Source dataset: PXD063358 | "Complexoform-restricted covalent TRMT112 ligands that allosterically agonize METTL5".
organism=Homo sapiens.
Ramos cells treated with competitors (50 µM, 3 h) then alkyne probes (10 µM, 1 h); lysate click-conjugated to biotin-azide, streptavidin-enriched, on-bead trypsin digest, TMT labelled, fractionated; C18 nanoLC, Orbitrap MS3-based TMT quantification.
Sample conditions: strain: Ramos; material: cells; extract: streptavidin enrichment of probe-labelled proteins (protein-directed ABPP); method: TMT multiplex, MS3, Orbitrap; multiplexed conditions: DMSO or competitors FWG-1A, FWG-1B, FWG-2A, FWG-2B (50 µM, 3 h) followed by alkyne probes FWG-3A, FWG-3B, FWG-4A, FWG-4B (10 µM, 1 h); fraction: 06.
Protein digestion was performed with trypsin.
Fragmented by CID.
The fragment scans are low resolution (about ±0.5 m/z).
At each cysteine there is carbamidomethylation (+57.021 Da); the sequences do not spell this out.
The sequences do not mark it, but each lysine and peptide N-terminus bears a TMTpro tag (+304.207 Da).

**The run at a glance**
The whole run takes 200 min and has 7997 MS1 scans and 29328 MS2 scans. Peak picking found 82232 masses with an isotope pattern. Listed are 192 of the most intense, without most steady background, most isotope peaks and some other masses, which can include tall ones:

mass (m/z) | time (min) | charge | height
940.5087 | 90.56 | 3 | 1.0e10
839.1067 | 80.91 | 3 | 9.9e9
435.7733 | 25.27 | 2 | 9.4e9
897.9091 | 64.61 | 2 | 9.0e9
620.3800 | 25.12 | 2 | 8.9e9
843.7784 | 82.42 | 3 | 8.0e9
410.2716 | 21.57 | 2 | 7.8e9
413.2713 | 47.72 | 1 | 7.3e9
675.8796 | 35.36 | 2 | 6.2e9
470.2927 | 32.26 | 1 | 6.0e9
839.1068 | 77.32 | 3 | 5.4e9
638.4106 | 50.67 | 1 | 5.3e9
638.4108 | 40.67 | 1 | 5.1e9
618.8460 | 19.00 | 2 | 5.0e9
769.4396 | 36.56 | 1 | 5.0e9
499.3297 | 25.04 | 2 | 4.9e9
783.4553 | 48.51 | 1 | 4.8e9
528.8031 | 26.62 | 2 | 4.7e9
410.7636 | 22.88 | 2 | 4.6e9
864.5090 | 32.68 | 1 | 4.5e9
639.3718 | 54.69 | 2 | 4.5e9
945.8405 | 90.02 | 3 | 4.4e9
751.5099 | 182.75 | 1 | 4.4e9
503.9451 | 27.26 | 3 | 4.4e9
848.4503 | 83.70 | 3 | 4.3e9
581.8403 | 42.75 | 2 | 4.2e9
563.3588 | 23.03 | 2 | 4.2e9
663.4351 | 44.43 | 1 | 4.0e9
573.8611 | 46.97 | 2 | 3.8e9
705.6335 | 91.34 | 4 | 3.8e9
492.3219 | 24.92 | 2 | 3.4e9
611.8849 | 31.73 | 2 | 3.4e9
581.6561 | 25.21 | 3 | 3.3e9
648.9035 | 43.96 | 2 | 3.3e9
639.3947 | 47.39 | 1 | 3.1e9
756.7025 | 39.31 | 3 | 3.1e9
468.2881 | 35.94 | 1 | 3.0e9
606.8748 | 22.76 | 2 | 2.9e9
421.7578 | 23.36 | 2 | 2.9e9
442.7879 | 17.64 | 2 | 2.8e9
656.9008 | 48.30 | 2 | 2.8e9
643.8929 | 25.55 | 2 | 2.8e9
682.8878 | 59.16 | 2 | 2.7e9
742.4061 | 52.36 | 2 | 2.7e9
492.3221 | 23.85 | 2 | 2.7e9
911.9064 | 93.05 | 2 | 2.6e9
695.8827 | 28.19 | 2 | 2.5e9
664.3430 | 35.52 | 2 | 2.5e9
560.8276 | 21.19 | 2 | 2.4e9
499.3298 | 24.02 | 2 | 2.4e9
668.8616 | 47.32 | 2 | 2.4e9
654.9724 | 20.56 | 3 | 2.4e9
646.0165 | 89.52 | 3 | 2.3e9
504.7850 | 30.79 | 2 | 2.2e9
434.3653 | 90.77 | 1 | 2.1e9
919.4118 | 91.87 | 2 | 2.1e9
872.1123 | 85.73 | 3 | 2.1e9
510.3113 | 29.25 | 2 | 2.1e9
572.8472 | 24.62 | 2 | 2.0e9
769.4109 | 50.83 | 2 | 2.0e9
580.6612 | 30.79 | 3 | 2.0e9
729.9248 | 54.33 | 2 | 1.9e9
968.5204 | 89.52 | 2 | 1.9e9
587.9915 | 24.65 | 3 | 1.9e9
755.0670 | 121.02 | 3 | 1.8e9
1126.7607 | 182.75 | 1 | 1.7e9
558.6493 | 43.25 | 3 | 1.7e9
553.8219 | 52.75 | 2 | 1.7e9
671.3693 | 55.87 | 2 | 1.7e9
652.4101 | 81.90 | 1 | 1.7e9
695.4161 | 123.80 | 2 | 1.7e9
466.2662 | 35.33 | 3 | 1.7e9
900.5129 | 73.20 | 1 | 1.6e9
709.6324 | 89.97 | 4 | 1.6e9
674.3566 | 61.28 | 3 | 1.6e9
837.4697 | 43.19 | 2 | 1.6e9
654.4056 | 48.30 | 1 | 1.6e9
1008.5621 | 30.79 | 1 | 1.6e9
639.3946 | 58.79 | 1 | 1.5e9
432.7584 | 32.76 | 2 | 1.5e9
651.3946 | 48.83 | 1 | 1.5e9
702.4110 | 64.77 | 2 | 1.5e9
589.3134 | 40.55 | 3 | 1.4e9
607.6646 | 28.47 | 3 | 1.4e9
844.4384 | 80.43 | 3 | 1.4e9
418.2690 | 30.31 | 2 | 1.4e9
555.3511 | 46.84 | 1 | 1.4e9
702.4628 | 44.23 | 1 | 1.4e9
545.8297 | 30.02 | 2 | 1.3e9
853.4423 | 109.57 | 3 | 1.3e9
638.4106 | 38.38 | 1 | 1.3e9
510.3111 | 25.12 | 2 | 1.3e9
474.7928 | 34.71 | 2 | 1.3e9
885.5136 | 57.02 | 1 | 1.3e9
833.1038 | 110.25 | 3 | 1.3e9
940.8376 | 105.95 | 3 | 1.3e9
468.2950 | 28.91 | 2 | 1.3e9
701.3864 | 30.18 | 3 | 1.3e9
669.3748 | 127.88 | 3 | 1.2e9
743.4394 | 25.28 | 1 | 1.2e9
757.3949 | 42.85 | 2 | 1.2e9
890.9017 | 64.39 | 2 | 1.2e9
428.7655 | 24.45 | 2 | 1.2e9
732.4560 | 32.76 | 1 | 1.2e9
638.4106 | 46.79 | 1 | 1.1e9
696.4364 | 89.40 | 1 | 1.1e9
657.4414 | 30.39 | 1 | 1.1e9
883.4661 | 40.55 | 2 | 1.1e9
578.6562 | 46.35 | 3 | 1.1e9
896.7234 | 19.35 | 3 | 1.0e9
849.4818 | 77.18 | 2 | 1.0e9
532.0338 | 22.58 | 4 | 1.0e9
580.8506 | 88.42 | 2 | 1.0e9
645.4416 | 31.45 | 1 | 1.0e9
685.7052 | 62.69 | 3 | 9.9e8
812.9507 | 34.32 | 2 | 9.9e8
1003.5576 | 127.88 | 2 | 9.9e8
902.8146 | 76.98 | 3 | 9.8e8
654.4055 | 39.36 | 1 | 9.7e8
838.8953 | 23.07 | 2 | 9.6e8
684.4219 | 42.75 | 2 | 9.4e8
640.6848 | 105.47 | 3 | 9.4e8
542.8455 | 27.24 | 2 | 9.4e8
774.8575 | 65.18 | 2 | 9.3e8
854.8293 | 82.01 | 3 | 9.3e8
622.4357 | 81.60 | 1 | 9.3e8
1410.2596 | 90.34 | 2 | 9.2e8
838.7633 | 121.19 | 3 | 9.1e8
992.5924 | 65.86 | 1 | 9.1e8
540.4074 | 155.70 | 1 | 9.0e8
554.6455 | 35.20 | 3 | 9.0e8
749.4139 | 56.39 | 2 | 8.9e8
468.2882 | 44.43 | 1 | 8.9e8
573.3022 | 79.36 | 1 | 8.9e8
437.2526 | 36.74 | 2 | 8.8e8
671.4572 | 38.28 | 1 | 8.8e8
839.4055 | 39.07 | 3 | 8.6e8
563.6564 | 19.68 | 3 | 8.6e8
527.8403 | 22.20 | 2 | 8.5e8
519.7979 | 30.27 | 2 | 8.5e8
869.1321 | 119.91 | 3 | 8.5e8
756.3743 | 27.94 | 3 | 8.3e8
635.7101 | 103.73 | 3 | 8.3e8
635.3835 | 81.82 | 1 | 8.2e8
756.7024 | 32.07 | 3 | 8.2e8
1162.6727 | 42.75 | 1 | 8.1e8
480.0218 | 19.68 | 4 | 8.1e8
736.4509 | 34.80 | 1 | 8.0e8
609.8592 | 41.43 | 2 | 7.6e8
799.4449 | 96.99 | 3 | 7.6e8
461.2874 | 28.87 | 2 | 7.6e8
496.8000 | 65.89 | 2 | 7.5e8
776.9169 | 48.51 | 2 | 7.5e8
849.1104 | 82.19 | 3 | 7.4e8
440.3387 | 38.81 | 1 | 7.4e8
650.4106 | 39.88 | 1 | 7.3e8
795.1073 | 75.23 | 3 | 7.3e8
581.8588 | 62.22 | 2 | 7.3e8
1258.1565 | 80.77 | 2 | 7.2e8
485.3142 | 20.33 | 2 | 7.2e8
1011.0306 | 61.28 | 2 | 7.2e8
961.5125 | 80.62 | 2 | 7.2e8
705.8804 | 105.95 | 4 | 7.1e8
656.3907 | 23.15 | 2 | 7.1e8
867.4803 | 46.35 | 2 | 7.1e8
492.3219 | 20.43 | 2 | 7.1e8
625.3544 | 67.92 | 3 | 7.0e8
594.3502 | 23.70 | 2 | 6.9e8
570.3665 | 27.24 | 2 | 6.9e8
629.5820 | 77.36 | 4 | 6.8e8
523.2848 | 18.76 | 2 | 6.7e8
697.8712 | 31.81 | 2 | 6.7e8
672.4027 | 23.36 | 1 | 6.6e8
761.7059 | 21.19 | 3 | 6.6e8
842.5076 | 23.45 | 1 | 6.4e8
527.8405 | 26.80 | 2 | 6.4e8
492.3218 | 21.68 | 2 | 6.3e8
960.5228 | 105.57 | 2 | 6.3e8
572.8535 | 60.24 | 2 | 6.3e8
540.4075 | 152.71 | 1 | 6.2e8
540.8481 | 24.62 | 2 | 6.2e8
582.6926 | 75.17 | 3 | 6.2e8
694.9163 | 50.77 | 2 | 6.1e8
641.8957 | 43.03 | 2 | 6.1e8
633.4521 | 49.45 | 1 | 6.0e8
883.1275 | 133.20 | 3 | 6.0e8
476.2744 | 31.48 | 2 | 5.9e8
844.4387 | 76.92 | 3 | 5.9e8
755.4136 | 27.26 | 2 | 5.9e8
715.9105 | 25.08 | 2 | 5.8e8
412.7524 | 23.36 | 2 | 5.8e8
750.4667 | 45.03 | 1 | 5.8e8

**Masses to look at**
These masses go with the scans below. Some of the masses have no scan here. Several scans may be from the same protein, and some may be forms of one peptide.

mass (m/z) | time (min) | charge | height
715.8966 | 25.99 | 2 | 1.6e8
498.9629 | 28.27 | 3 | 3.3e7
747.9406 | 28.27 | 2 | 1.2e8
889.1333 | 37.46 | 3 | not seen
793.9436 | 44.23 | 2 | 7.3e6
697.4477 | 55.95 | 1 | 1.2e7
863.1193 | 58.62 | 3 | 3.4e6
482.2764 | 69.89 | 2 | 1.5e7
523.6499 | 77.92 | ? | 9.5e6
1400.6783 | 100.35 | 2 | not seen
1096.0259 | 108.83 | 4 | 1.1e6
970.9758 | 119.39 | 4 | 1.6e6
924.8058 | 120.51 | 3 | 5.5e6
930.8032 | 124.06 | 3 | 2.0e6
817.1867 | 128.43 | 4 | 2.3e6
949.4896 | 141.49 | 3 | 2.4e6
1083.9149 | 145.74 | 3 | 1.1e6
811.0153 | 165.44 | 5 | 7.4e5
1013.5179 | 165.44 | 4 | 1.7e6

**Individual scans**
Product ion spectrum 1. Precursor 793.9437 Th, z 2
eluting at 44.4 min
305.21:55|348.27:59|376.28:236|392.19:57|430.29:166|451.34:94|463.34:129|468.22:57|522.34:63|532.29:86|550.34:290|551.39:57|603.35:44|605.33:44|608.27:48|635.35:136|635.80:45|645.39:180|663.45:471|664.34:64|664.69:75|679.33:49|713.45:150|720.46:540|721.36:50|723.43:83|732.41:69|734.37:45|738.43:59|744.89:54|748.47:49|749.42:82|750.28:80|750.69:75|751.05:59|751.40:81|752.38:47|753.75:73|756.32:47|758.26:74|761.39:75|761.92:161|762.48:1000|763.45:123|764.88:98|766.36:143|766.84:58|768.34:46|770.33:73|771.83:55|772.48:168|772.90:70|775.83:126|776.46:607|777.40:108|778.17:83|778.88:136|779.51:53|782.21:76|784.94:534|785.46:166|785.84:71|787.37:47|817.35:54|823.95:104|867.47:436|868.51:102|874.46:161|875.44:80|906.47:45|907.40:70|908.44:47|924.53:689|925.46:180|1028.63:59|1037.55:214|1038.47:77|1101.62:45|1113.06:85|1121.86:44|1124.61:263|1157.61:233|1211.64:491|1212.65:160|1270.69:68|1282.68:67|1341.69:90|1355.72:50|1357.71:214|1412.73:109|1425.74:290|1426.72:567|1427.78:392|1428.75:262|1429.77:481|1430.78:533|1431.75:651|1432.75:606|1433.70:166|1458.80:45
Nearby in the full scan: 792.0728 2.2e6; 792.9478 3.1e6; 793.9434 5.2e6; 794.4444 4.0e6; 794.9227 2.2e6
Best match: ASSLGPGPGELAAR, probability 99%
Peak identities:
ion	m/z
y4	430.29
y7	713.45
y8	770.33
y9	867.47
y10	924.53
y11	1037.55
y12	1124.61
y13	1211.64
b1	376.28
b2	463.34
b3	550.34
b4	663.45
b5	720.46
b6	817.35
b7	874.46
b9	1028.63
b10	1157.61
b11	1270.69
b12	1341.69
b13	1412.73
y10-H2O	906.47
y10-NH3	907.40
b3-H2O	532.29
b4-H2O	645.39
a1	348.27
a3	522.34
a4	635.35
parent-H2O^2	784.94
b3+i	551.39
b4+i	664.34
b5+i	721.36
y9+i	868.51
b7+i	875.44
y10-NH3+i	908.44
y10+i	925.46
y11+i	1038.47
y13+i	1212.65

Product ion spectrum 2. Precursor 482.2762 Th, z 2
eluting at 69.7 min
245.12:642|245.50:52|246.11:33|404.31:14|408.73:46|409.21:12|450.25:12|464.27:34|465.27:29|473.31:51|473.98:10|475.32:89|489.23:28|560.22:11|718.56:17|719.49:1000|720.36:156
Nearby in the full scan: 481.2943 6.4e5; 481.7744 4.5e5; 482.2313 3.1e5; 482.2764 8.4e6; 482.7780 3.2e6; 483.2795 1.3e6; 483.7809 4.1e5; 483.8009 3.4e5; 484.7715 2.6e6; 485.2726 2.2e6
Best match: no peptide assigned

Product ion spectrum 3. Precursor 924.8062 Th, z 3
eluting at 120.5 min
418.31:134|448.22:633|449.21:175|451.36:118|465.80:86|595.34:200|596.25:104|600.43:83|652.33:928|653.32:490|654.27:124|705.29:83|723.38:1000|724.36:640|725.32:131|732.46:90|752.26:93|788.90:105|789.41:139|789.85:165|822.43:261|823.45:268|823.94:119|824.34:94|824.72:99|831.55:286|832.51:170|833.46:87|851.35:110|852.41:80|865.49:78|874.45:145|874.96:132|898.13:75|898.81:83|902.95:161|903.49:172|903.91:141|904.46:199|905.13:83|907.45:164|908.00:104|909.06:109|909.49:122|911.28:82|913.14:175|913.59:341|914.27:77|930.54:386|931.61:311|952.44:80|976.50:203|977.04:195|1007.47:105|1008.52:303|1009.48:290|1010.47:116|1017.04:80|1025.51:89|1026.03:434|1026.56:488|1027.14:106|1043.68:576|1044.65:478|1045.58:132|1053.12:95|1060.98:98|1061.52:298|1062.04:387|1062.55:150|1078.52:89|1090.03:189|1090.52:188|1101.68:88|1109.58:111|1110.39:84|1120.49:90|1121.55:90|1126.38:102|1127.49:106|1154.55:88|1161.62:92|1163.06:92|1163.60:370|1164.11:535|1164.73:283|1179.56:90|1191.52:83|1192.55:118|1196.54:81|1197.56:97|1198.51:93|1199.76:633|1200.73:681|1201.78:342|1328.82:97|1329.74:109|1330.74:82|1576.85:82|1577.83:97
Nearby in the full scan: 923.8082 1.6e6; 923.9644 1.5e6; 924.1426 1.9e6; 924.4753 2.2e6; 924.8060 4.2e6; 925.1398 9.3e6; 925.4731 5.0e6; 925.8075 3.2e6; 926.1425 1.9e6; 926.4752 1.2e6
Best match: LAGADVVLGVEM[Oxidation]TSTGEVAGFGESR, probability 99%
Peak identities:
ion	m/z
y4	448.22
y5	595.34
y6	652.33
y7	723.38
y8	822.43
y10	1008.52
y11	1109.58
y12	1196.54
y17^2	865.49
y21^2	1078.52
b1	418.31
b5	732.46
b6	831.55
b7	930.54
b8	1043.68
b10	1199.76
b11	1328.82
b13	1576.85
b13^2	788.90
b17^2	976.50
b18^2	1026.03
b21^2	1163.06
y12-NH3	1179.56
y4+i	449.21
y5+i	596.25
y6+i	653.32
b8+i	1044.65
y11+i	1110.39
b13+i	1577.83

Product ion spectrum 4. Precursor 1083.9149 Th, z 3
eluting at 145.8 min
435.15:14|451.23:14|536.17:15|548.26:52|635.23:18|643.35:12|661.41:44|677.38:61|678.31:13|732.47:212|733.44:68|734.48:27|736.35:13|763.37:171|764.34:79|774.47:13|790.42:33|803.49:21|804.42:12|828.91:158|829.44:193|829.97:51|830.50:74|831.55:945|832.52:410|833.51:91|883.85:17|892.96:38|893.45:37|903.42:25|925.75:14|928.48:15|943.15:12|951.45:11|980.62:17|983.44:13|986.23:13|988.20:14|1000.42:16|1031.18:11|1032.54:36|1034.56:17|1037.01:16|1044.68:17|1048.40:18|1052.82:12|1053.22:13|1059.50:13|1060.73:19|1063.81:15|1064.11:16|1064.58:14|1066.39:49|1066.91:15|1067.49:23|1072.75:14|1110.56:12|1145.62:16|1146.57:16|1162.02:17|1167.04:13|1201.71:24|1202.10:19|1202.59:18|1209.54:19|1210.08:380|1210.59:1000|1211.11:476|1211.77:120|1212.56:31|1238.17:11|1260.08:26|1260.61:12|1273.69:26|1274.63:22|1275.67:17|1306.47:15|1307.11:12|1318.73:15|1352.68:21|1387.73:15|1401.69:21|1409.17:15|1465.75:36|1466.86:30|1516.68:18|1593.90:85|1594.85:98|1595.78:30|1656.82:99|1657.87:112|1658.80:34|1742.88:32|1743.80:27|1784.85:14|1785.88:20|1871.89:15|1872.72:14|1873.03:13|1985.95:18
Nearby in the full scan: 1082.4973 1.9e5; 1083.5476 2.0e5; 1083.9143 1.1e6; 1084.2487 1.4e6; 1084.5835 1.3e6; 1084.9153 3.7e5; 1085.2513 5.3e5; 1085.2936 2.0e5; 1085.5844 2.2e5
Best match: AATLAVPPPEDVQPSAQQLELLELEMR, probability 99%
Peak identities:
ion	m/z
y5	677.38
y6	790.42
y7	903.42
y8	1032.54
y10	1273.69
y11	1401.69
y14	1656.82
y14^2	828.91
y15^2	892.96
y21^2	1210.59
b4	661.41
b5	732.47
b6	831.55
b12	1465.75
b13	1593.90
a6	803.49
y5+i	678.31
b5+i	733.44
b6+i	832.52
y10+i	1274.63
b12+i	1466.86
b13+i	1594.85
y14+i	1657.87

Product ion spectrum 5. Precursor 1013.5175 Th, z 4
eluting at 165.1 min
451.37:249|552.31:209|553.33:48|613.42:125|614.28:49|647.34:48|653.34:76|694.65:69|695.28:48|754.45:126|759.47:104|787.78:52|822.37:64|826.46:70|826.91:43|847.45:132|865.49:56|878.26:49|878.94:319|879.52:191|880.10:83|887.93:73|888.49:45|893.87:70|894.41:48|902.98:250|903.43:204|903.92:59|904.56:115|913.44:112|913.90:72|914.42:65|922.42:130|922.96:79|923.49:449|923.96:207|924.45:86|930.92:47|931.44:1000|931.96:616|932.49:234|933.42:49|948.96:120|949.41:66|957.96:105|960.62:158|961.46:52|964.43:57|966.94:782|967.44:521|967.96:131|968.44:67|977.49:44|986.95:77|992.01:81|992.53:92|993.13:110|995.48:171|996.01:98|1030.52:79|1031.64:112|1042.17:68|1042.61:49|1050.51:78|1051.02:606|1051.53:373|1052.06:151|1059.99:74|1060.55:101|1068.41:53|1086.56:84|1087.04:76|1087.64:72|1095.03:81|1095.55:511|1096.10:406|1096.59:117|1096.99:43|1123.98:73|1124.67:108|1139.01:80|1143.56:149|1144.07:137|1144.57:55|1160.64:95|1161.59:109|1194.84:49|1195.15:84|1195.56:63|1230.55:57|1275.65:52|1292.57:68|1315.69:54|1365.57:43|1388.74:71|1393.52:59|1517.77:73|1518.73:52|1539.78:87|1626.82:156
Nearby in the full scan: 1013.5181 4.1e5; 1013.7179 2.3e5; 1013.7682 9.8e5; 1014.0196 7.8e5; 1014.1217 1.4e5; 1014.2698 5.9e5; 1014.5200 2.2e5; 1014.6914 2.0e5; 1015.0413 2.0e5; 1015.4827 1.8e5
Best match: ENVSILAEDLEGSLASSVAGPNSESM[Oxidation]IFETTTK, probability 99%
Peak identities:
ion	m/z
y1	451.37
y2	552.31
y3	653.34
y4	754.45
y6	1030.52
y13^2	902.98
y14^2	931.44
y19^2	1139.01
y20^2	1195.56
b3	647.34
b5	847.45
b6	960.62
b7	1031.64
b8	1160.64
b9	1275.65
b11	1517.77
b15^2	923.49
b16^2	967.44
b19^2	1095.55
y5-H2O	865.49
b19-H2O^2	1086.56
b18-H2O^2 or y17-H2O^2	1051.02
y7 or b8-NH3	1143.56
y2+i	553.33
b6+i	961.46
b11+i	1518.73

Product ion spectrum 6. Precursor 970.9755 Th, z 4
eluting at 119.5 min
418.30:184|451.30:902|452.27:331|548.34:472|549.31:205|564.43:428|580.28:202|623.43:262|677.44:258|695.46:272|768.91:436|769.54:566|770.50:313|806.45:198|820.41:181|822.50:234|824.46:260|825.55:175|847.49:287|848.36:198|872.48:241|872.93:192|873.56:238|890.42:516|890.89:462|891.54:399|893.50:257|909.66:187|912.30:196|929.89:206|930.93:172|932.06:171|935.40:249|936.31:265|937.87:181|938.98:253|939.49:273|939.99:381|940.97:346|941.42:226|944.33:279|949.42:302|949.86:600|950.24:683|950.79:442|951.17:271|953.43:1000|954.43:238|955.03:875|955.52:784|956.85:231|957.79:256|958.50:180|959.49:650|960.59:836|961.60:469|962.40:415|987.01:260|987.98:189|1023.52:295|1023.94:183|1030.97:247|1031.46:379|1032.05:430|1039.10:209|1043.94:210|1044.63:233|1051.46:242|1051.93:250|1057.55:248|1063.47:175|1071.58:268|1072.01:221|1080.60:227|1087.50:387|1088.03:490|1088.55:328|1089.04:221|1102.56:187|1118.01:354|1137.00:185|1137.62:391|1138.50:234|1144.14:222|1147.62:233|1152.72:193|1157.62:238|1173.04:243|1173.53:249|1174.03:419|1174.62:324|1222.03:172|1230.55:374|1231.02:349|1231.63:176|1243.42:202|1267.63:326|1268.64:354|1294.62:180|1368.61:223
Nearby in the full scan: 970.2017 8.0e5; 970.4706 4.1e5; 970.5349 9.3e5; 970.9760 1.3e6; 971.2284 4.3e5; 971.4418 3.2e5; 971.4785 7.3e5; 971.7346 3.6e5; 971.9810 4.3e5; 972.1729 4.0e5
Best match: QDVEALWENM[Oxidation]AVIDCFASDHAPHTLEEK at M+1, probability 90%
Peak identities:
ion	m/z
y1	451.30
y2	580.28
y4	822.50
y7	1157.62
y15^2	1031.46
y16^2	1087.50
y17^2	1137.00
b2	548.34
b5	847.49
b6	960.59
y1+i	452.27
b2+i	549.31
b5+i	848.36
b6+i	961.60

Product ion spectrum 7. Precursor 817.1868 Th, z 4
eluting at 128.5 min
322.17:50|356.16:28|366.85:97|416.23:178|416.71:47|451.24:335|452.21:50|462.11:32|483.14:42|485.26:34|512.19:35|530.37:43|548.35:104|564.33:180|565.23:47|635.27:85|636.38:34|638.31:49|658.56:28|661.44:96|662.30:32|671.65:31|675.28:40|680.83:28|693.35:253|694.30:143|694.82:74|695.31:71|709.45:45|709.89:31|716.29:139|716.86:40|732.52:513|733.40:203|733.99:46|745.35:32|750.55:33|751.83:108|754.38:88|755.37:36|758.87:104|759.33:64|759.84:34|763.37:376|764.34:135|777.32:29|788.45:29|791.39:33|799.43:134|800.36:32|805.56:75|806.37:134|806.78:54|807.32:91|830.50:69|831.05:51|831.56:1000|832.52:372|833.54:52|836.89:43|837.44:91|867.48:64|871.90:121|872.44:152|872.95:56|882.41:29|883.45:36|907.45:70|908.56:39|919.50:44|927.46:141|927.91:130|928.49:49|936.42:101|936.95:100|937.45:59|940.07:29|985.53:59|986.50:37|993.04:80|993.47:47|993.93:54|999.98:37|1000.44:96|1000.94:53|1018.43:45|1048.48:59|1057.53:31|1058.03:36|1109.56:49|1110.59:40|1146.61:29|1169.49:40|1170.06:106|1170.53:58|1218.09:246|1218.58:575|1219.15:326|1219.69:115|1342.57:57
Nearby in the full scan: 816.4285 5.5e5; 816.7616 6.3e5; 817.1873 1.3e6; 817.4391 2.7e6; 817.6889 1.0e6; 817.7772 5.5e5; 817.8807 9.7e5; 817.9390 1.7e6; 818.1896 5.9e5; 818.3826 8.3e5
Against scan 4, this peptide measures about 16.00 Da heavier. The peaks in common include scan 4's b4, b5 and b6. Moved by the same mass, divided by the ion's charge: that scan's y5 to 693.35, y6 to 806.37, y7 to 919.50, y8 to 1048.48, y21^2 to 1218.58.
Best match: AATLAVPPPEDVQPSAQQLELLELEM[Oxidation]R, probability 99%
Peak identities:
ion	m/z
y2	322.17
y3	451.24
y4	564.33
y5	693.35
y6	806.37
y7	919.50
y8	1048.48
y20^2	1170.06
y21^2	1218.58
b3	548.35
b4	661.44
b5	732.52
b5^2	366.85
b6	831.56
b3-H2O	530.37
y3+i	452.21
y4+i	565.23
b4+i	662.30
y5+i	694.30
b5+i	733.40
b6+i	832.52

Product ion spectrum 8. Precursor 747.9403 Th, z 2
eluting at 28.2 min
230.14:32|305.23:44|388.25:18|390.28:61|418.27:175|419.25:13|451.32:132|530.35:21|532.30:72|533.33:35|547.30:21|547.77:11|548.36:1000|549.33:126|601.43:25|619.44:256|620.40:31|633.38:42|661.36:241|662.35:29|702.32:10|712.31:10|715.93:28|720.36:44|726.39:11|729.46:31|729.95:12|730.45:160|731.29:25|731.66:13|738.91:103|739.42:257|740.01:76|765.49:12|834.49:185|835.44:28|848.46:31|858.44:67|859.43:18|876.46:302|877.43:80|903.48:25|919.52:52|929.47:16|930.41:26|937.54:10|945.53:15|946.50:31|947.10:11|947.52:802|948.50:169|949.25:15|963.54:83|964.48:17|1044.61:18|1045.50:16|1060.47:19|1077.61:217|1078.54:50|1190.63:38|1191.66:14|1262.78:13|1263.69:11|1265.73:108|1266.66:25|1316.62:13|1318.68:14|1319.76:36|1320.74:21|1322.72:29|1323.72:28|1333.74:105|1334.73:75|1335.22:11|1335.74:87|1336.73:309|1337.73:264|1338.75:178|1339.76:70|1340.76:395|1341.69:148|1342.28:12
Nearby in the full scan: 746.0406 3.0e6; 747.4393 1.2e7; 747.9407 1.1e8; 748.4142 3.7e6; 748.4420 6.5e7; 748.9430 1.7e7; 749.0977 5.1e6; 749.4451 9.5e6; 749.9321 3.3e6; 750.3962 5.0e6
Best match: LNESQAPK, probability 98%
Peak identities:
ion	m/z
y1	451.32
y2	548.36
y3	619.44
y5	834.49
y6	963.54
y7	1077.61
b1	418.27
b2	532.30
b3	661.36
b5	876.46
b6	947.52
y3-H2O	601.43
y4-H2O	729.46
y6-NH3	946.50
b5-H2O	858.44
b6-NH3	930.41
a1	390.28
a3	633.38
a4	720.36
a5	848.46
a6	919.52
y4-NH3 or b4-H2O	730.45
parent-H2O^2	738.91
b1+i	419.25
y2+i	549.33
y3+i	620.40
b3+i	662.35
y5+i	835.44
b5+i	877.43
b6+i	948.50
y6+i	964.48
y7+i	1078.54

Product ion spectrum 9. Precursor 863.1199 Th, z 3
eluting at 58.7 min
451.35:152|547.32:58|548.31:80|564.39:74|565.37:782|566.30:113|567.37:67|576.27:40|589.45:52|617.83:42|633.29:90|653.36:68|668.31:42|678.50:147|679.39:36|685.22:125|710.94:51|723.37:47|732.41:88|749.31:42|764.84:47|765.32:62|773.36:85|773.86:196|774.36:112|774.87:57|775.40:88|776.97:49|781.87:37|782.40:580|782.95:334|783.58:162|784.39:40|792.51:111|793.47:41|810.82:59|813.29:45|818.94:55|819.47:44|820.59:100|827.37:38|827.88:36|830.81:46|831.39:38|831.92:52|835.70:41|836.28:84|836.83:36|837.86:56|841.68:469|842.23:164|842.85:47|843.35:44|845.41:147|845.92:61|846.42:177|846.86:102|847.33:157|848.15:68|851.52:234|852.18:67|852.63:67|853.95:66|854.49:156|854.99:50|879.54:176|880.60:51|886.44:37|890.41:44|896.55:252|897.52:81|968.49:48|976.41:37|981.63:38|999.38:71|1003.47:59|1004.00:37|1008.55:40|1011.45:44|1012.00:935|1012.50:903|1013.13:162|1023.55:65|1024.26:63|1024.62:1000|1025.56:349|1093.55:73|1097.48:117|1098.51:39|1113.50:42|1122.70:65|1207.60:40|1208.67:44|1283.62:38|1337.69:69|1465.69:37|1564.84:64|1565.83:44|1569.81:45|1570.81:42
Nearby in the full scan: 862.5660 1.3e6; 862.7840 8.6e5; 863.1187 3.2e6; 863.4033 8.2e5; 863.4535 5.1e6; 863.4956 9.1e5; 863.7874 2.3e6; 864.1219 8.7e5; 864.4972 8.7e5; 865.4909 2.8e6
Best match: YVTDIQPSEQNESNINK, probability 99%
Peak identities:
ion	m/z
y1	451.35
y2	565.37
y3	678.50
y4	792.51
y5	879.54
y6	1008.55
y7	1122.70
y11^2	782.40
y12^2	846.42
b5	896.55
b6	1024.62
b8	1208.67
b9	1337.69
b10	1465.69
b15^2	1012.00
y2-NH3	548.31
y2+i	566.30
y3+i	679.39
y4+i	793.47
y5+i	880.60
b5+i	897.52
b6+i	1025.56

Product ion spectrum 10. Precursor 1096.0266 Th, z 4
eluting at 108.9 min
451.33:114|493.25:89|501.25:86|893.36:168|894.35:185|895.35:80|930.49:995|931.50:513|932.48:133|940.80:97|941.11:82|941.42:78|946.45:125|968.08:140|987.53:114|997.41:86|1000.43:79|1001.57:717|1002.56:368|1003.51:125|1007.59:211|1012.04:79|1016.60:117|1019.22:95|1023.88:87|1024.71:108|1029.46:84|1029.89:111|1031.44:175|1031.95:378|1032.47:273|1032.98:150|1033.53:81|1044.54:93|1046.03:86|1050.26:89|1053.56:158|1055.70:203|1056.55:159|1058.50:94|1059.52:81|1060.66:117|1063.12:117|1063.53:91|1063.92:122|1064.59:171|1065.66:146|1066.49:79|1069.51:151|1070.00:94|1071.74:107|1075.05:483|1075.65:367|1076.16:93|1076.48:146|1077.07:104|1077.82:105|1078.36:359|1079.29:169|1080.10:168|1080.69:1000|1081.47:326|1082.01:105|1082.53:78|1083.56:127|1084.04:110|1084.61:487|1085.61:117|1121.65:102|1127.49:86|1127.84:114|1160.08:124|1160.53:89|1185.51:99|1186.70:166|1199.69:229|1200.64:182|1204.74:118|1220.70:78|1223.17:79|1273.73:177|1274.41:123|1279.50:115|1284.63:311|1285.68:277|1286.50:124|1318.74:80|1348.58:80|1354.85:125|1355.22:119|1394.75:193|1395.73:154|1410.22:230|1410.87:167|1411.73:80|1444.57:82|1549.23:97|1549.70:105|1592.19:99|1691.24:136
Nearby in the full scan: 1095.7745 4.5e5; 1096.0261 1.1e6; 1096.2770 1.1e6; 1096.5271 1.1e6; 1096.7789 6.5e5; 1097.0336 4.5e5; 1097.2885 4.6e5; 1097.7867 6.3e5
Best match: DAYGNCVTVCNM[Oxidation]ENLDPLGIHTGESIVVAPSQTLNDR at M+1, probability 80% or DAYGNCVTVCN[Deamidated]M[Oxidation]ENLDPLGIHTGESIVVAPSQTLNDR, probability 5%
Either deamidation, or the instrument picked a heavier isotope.
Peak identities, assuming the first:
ion	m/z
y8	930.49
y9	1001.57
y9^2	501.25
y11	1199.69
y22^2	1160.08
y24^2	1273.73
y26^3	941.42
y28^2	1549.23
b7	1084.61
b8	1185.51
b9	1284.63
y10-NH3	1083.56
y8+i	931.50
y9+i	1002.56
b7+i	1085.61
y11+i	1200.64
b9+i	1285.68

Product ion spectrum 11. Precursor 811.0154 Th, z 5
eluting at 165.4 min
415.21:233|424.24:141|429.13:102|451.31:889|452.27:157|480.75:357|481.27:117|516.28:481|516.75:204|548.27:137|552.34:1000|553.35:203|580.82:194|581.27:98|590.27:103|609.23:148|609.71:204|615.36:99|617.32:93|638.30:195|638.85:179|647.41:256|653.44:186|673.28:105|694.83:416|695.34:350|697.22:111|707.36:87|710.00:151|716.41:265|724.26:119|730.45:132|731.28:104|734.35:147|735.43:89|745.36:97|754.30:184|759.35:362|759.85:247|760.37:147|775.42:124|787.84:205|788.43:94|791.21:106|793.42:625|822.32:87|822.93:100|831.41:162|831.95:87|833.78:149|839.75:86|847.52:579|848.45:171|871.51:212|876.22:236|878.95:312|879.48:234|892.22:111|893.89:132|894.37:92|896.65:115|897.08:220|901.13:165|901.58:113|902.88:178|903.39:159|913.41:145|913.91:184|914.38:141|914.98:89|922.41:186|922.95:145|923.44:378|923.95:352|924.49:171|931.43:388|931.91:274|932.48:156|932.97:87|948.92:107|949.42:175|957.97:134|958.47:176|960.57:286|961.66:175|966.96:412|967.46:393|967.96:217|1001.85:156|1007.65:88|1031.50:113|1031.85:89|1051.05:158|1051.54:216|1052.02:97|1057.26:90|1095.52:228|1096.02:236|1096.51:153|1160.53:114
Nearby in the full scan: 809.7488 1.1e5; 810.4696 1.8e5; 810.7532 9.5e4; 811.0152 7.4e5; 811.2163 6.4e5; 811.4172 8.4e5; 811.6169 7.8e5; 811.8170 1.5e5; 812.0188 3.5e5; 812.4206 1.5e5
The same neutral mass as scan 5, in a different charge state and at about the same time. Recurring here: scan 5's b3, b5, b6, y1, y2, y3 and y14^2.
Best match: ENVSILAEDLEGSLASSVAGPNSESM[Oxidation]IFETTTK, probability 90%
Peak identities:
ion	m/z
y1	451.31
y2	552.34
y3	653.44
y14^2	931.43
b2	548.27
b3	647.41
b4	734.35
b5	847.52
b6	960.57
b4-H2O	716.41
b7^2 or y6^2	516.28
b16^2 or y15^2	966.96
y1+i	452.27
y2+i	553.35
b4+i	735.43
b5+i	848.45
b6+i	961.66

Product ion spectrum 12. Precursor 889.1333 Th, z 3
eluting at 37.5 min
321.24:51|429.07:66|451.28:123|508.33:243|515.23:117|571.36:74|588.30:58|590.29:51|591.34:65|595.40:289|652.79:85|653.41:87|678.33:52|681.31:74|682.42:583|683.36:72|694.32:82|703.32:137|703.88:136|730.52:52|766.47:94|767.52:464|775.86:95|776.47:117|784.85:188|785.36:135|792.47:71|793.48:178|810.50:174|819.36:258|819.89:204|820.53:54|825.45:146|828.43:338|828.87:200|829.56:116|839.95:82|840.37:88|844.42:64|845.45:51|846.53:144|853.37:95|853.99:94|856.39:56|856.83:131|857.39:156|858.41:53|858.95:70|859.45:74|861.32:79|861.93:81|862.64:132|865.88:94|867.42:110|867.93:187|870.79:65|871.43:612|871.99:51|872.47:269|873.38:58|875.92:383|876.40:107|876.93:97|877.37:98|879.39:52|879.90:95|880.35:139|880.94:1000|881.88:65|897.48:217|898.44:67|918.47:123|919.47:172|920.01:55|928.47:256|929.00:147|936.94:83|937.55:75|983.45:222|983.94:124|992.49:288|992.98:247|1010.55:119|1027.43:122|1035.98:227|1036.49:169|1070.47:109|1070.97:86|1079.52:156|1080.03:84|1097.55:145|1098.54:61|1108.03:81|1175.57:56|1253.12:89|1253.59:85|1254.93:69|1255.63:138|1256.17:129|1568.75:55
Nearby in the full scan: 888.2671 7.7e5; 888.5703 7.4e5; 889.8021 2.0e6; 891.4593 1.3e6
Best match: RITNEQEETYSLSQSSGK, probability 99%
Peak identities:
ion	m/z
y1	451.28
y2	508.33
y3	595.40
y4	682.42
y5	810.50
y6	897.48
y7	1010.55
y8	1097.55
y10^2	681.31
b5	918.47
b7	1175.57
b7^2	588.30
b8^2	652.79
b9^2	703.32
b10	1568.75
b10^2	784.85
b11^2	828.43
b13^2	928.47
b14^2	992.98
b15^2	1035.98
b16^2	1080.03
b17^2	1108.03
y5-H2O	792.47
y5-NH3	793.48
b9-H2O^2	694.32
b10-H2O^2	775.86
b12-H2O^2	875.92
b13-H2O^2	919.47
y4+i	683.36
y6+i	898.44
y8+i	1098.54

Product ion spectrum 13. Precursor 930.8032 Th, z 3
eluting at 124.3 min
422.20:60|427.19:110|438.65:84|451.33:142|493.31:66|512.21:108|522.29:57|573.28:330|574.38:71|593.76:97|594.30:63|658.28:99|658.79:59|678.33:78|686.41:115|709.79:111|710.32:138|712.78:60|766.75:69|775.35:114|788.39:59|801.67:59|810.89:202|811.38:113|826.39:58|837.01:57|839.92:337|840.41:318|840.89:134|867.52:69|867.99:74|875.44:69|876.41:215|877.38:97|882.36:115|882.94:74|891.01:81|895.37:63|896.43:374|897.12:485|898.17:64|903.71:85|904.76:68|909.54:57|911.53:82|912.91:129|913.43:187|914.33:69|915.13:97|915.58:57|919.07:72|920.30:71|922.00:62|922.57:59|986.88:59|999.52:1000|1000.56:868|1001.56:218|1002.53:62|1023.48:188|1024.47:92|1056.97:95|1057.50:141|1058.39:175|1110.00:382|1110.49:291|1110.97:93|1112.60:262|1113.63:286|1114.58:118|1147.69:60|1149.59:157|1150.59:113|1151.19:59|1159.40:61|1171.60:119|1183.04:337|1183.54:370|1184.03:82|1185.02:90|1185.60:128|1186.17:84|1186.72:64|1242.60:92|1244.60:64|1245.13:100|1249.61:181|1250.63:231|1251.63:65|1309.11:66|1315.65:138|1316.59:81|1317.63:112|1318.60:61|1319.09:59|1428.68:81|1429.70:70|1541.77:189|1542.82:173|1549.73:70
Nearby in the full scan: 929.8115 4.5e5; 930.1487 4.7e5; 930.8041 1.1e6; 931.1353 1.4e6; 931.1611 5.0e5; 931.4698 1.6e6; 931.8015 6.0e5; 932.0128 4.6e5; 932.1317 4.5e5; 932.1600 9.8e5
Best match: EQ[Deamidated]QNAFYEILHLPNLNEEQR, probability 45% or EQQN[Deamidated]AFYEILHLPNLNEEQR, probability 35% or EQQ[Deamidated]NAFYEILHLPNLNEEQR, probability 20%
Same sequence; the site is what is uncertain.
Peak identities, assuming the first:
ion	m/z
y8	999.52
y9	1112.60
y10	1249.61
b5	876.41
b6	1023.48
b8	1315.65
b9	1428.68
b10	1541.77
b11^2	839.92
b12^2	896.43
b18^2	1244.60
y14-H2O^2	875.44
y5-NH3 or b8^2	658.28
b5+i	877.38
b6+i	1024.47
b8+i	1316.59
b9+i	1429.70
b10+i	1542.82

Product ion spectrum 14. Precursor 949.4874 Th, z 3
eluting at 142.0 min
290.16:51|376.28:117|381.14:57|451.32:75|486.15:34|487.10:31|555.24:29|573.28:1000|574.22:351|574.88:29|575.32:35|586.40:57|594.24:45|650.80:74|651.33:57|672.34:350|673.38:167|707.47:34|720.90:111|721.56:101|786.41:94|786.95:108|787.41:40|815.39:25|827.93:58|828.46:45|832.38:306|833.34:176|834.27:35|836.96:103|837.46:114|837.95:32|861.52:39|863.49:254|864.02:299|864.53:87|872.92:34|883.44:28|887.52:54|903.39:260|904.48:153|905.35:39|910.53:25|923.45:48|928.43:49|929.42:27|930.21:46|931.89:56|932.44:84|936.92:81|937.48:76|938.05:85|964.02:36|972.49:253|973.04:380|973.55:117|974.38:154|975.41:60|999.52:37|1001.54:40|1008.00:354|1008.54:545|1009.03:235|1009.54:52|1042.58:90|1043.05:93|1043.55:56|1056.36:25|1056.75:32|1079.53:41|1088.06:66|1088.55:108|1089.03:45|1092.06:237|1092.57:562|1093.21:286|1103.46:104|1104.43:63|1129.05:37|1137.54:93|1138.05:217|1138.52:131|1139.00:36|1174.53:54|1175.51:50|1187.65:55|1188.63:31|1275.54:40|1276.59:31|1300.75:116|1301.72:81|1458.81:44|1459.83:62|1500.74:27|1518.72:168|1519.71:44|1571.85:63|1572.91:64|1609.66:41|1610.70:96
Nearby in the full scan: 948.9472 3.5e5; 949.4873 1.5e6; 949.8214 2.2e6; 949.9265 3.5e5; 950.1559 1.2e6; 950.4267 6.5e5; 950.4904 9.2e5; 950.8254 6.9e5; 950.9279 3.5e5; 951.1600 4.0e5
Best match: APLSTLNGEISALTAEAACVPADDR, probability 99%
Peak identities:
ion	m/z
y2	290.16
y5	573.28
y6	672.34
y7	832.38
y8	903.39
y9	974.38
y10	1103.46
y11	1174.53
y12	1275.54
y14	1459.83
y18^2	923.45
b1	376.28
b3	586.40
b6	887.52
b7	1001.54
b10	1300.75
b12	1458.81
b13	1571.85
b13^2	786.95
b14^2	837.46
b16^2	936.92
b17^2	972.49
b18^2	1008.54
b19^2	1088.55
b20^2	1138.05
y5-H2O	555.24
y7-NH3	815.39
b12-H2O^2	720.90
b15-H2O^2	863.49
y5+i	574.22
y7+i	833.34
y8+i	904.48
y9+i	975.41
y10+i	1104.43
y11+i	1175.51
y12+i	1276.59
b10+i	1301.72
b13+i	1572.91

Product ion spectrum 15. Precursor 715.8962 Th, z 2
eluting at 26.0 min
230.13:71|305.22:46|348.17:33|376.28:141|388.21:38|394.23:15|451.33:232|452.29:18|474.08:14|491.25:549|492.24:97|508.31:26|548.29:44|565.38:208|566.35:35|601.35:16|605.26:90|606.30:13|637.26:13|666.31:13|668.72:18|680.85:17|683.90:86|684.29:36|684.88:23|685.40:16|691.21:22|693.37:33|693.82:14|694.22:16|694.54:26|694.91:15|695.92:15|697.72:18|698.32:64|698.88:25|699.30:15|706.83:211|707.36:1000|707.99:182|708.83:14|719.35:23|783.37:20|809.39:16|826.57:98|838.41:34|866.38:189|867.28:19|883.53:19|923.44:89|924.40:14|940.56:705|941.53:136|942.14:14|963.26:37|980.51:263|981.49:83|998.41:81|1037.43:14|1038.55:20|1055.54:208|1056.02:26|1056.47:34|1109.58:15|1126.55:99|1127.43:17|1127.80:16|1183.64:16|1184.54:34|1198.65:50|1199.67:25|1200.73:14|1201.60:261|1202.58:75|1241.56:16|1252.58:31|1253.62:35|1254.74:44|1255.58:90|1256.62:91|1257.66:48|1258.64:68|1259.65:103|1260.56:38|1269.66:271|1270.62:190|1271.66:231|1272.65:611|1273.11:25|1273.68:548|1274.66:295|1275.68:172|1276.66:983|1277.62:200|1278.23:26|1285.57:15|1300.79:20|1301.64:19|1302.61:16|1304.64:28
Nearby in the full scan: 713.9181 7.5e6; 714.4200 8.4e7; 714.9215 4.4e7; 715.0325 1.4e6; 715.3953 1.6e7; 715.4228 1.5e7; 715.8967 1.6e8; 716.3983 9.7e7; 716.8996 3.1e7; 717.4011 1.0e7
Best match: ADNNFNK, probability 95%
Peak identities:
ion	m/z
y1	451.33
y2	565.38
y4	826.57
y5	940.56
y6	1055.54
b1	376.28
b2	491.25
b3	605.26
b4	719.35
b5	866.38
b6	980.51
y2-NH3	548.29
y5-NH3	923.44
y6-NH3	1038.55
a5	838.41
parent-H2O^2	707.36
y1+i	452.29
b2+i	492.24
y2+i	566.35
b3+i	606.30
b5+i	867.28
y5-NH3+i	924.40
y5+i	941.53
b6+i	981.49

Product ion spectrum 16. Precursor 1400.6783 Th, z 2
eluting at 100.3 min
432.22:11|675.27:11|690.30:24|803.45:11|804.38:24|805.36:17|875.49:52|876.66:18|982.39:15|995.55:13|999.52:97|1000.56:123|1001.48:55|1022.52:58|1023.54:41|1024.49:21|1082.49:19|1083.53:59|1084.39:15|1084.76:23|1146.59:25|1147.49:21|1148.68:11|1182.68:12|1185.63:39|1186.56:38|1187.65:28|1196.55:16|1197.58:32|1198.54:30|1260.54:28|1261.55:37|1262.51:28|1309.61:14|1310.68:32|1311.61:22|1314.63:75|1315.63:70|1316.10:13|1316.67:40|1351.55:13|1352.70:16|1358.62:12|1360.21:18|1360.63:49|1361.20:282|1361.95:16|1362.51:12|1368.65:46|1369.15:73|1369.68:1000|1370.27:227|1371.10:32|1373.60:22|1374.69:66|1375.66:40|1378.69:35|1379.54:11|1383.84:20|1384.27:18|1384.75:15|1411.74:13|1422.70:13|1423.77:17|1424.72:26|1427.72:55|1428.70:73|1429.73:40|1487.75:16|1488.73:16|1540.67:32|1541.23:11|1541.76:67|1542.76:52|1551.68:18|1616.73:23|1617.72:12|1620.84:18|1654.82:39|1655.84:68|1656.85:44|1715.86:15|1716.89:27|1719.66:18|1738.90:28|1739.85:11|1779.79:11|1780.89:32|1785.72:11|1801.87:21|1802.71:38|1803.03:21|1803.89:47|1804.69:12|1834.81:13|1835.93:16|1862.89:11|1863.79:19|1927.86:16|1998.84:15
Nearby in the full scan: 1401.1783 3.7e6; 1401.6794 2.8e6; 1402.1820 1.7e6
Best match: EQQNAFYEILNM[Oxidation]PNLNEEQR, probability 90%
Peak identities:
ion	m/z
y3	432.22
y5	675.27
y8	999.52
y9	1146.59
y10	1260.54
y11	1373.60
b3	690.30
b4	804.38
b5	875.49
b6	1022.52
b7	1185.63
b8	1314.63
b9	1427.72
b10	1540.67
b11	1654.82
b12	1801.87
b5+i	876.66
b6+i	1023.54
y9+i	1147.49
b8+i	1315.63

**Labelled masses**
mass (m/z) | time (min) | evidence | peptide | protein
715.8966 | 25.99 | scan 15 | ADNNFNK | spa of Staphylococcus aureus, a contaminant
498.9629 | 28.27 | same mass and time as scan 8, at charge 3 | LNESQAPK | spa of Staphylococcus aureus, a contaminant
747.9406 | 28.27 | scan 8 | LNESQAPK | spa of Staphylococcus aureus, a contaminant
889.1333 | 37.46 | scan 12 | RITNEQEETYSLSQSSGK | SGO2
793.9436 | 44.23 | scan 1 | ASSLGPGPGELAAR | EPOP
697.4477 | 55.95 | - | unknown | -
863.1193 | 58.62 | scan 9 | YVTDIQPSEQNESNINK | SGO2
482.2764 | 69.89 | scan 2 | unknown | -
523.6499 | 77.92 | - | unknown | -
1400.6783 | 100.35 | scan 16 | EQQNAFYEILNM[Oxidation]PNLNEEQR | spa of Staphylococcus aureus, a contaminant
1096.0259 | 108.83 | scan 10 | DAYGNCVTVCNM[Oxidation]ENLDPLGIHTGESIVVAPSQTLNDR at M+1 (uncertain) | CAD
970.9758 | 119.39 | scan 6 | QDVEALWENM[Oxidation]AVIDCFASDHAPHTLEEK at M+1 | CAD
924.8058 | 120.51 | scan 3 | LAGADVVLGVEM[Oxidation]TSTGEVAGFGESR | CAD
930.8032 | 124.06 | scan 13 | EQ[Deamidated]QNAFYEILHLPNLNEEQR (site uncertain) | spa of Staphylococcus aureus, a contaminant
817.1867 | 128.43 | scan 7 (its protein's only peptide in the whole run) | AATLAVPPPEDVQPSAQQLELLELEM[Oxidation]R | CAAP1 (rests on one peptide)
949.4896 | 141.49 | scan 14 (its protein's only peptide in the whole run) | APLSTLNGEISALTAEAACVPADDR | ID1 (rests on one peptide)
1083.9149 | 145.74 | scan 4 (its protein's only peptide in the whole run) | AATLAVPPPEDVQPSAQQLELLELEMR | CAAP1 (rests on one peptide)
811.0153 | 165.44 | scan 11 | ENVSILAEDLEGSLASSVAGPNSESM[Oxidation]IFETTTK | NUP133
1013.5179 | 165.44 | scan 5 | ENVSILAEDLEGSLASSVAGPNSESM[Oxidation]IFETTTK | NUP133

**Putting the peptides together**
- Scans 3, 6 and 10: 3 peptides of Multifunctional protein CAD (CAD, P27708). These scans cover residues 607-643, 1271-1295 and 1668-1695 of its 2225 residues.
- Scans 8, 13, 15 and 16: 4 peptides of Immunoglobulin G-binding protein A (spa, P38507, Staphylococcus aureus), a common contaminant. These scans cover residues 146-180 and 219-238 of its 508 residues.
- Scans 9 and 12: 2 peptides of Shugoshin 2 (SGO2, Q562F6). These scans cover residues 495-512 and 595-611 of its 1265 residues.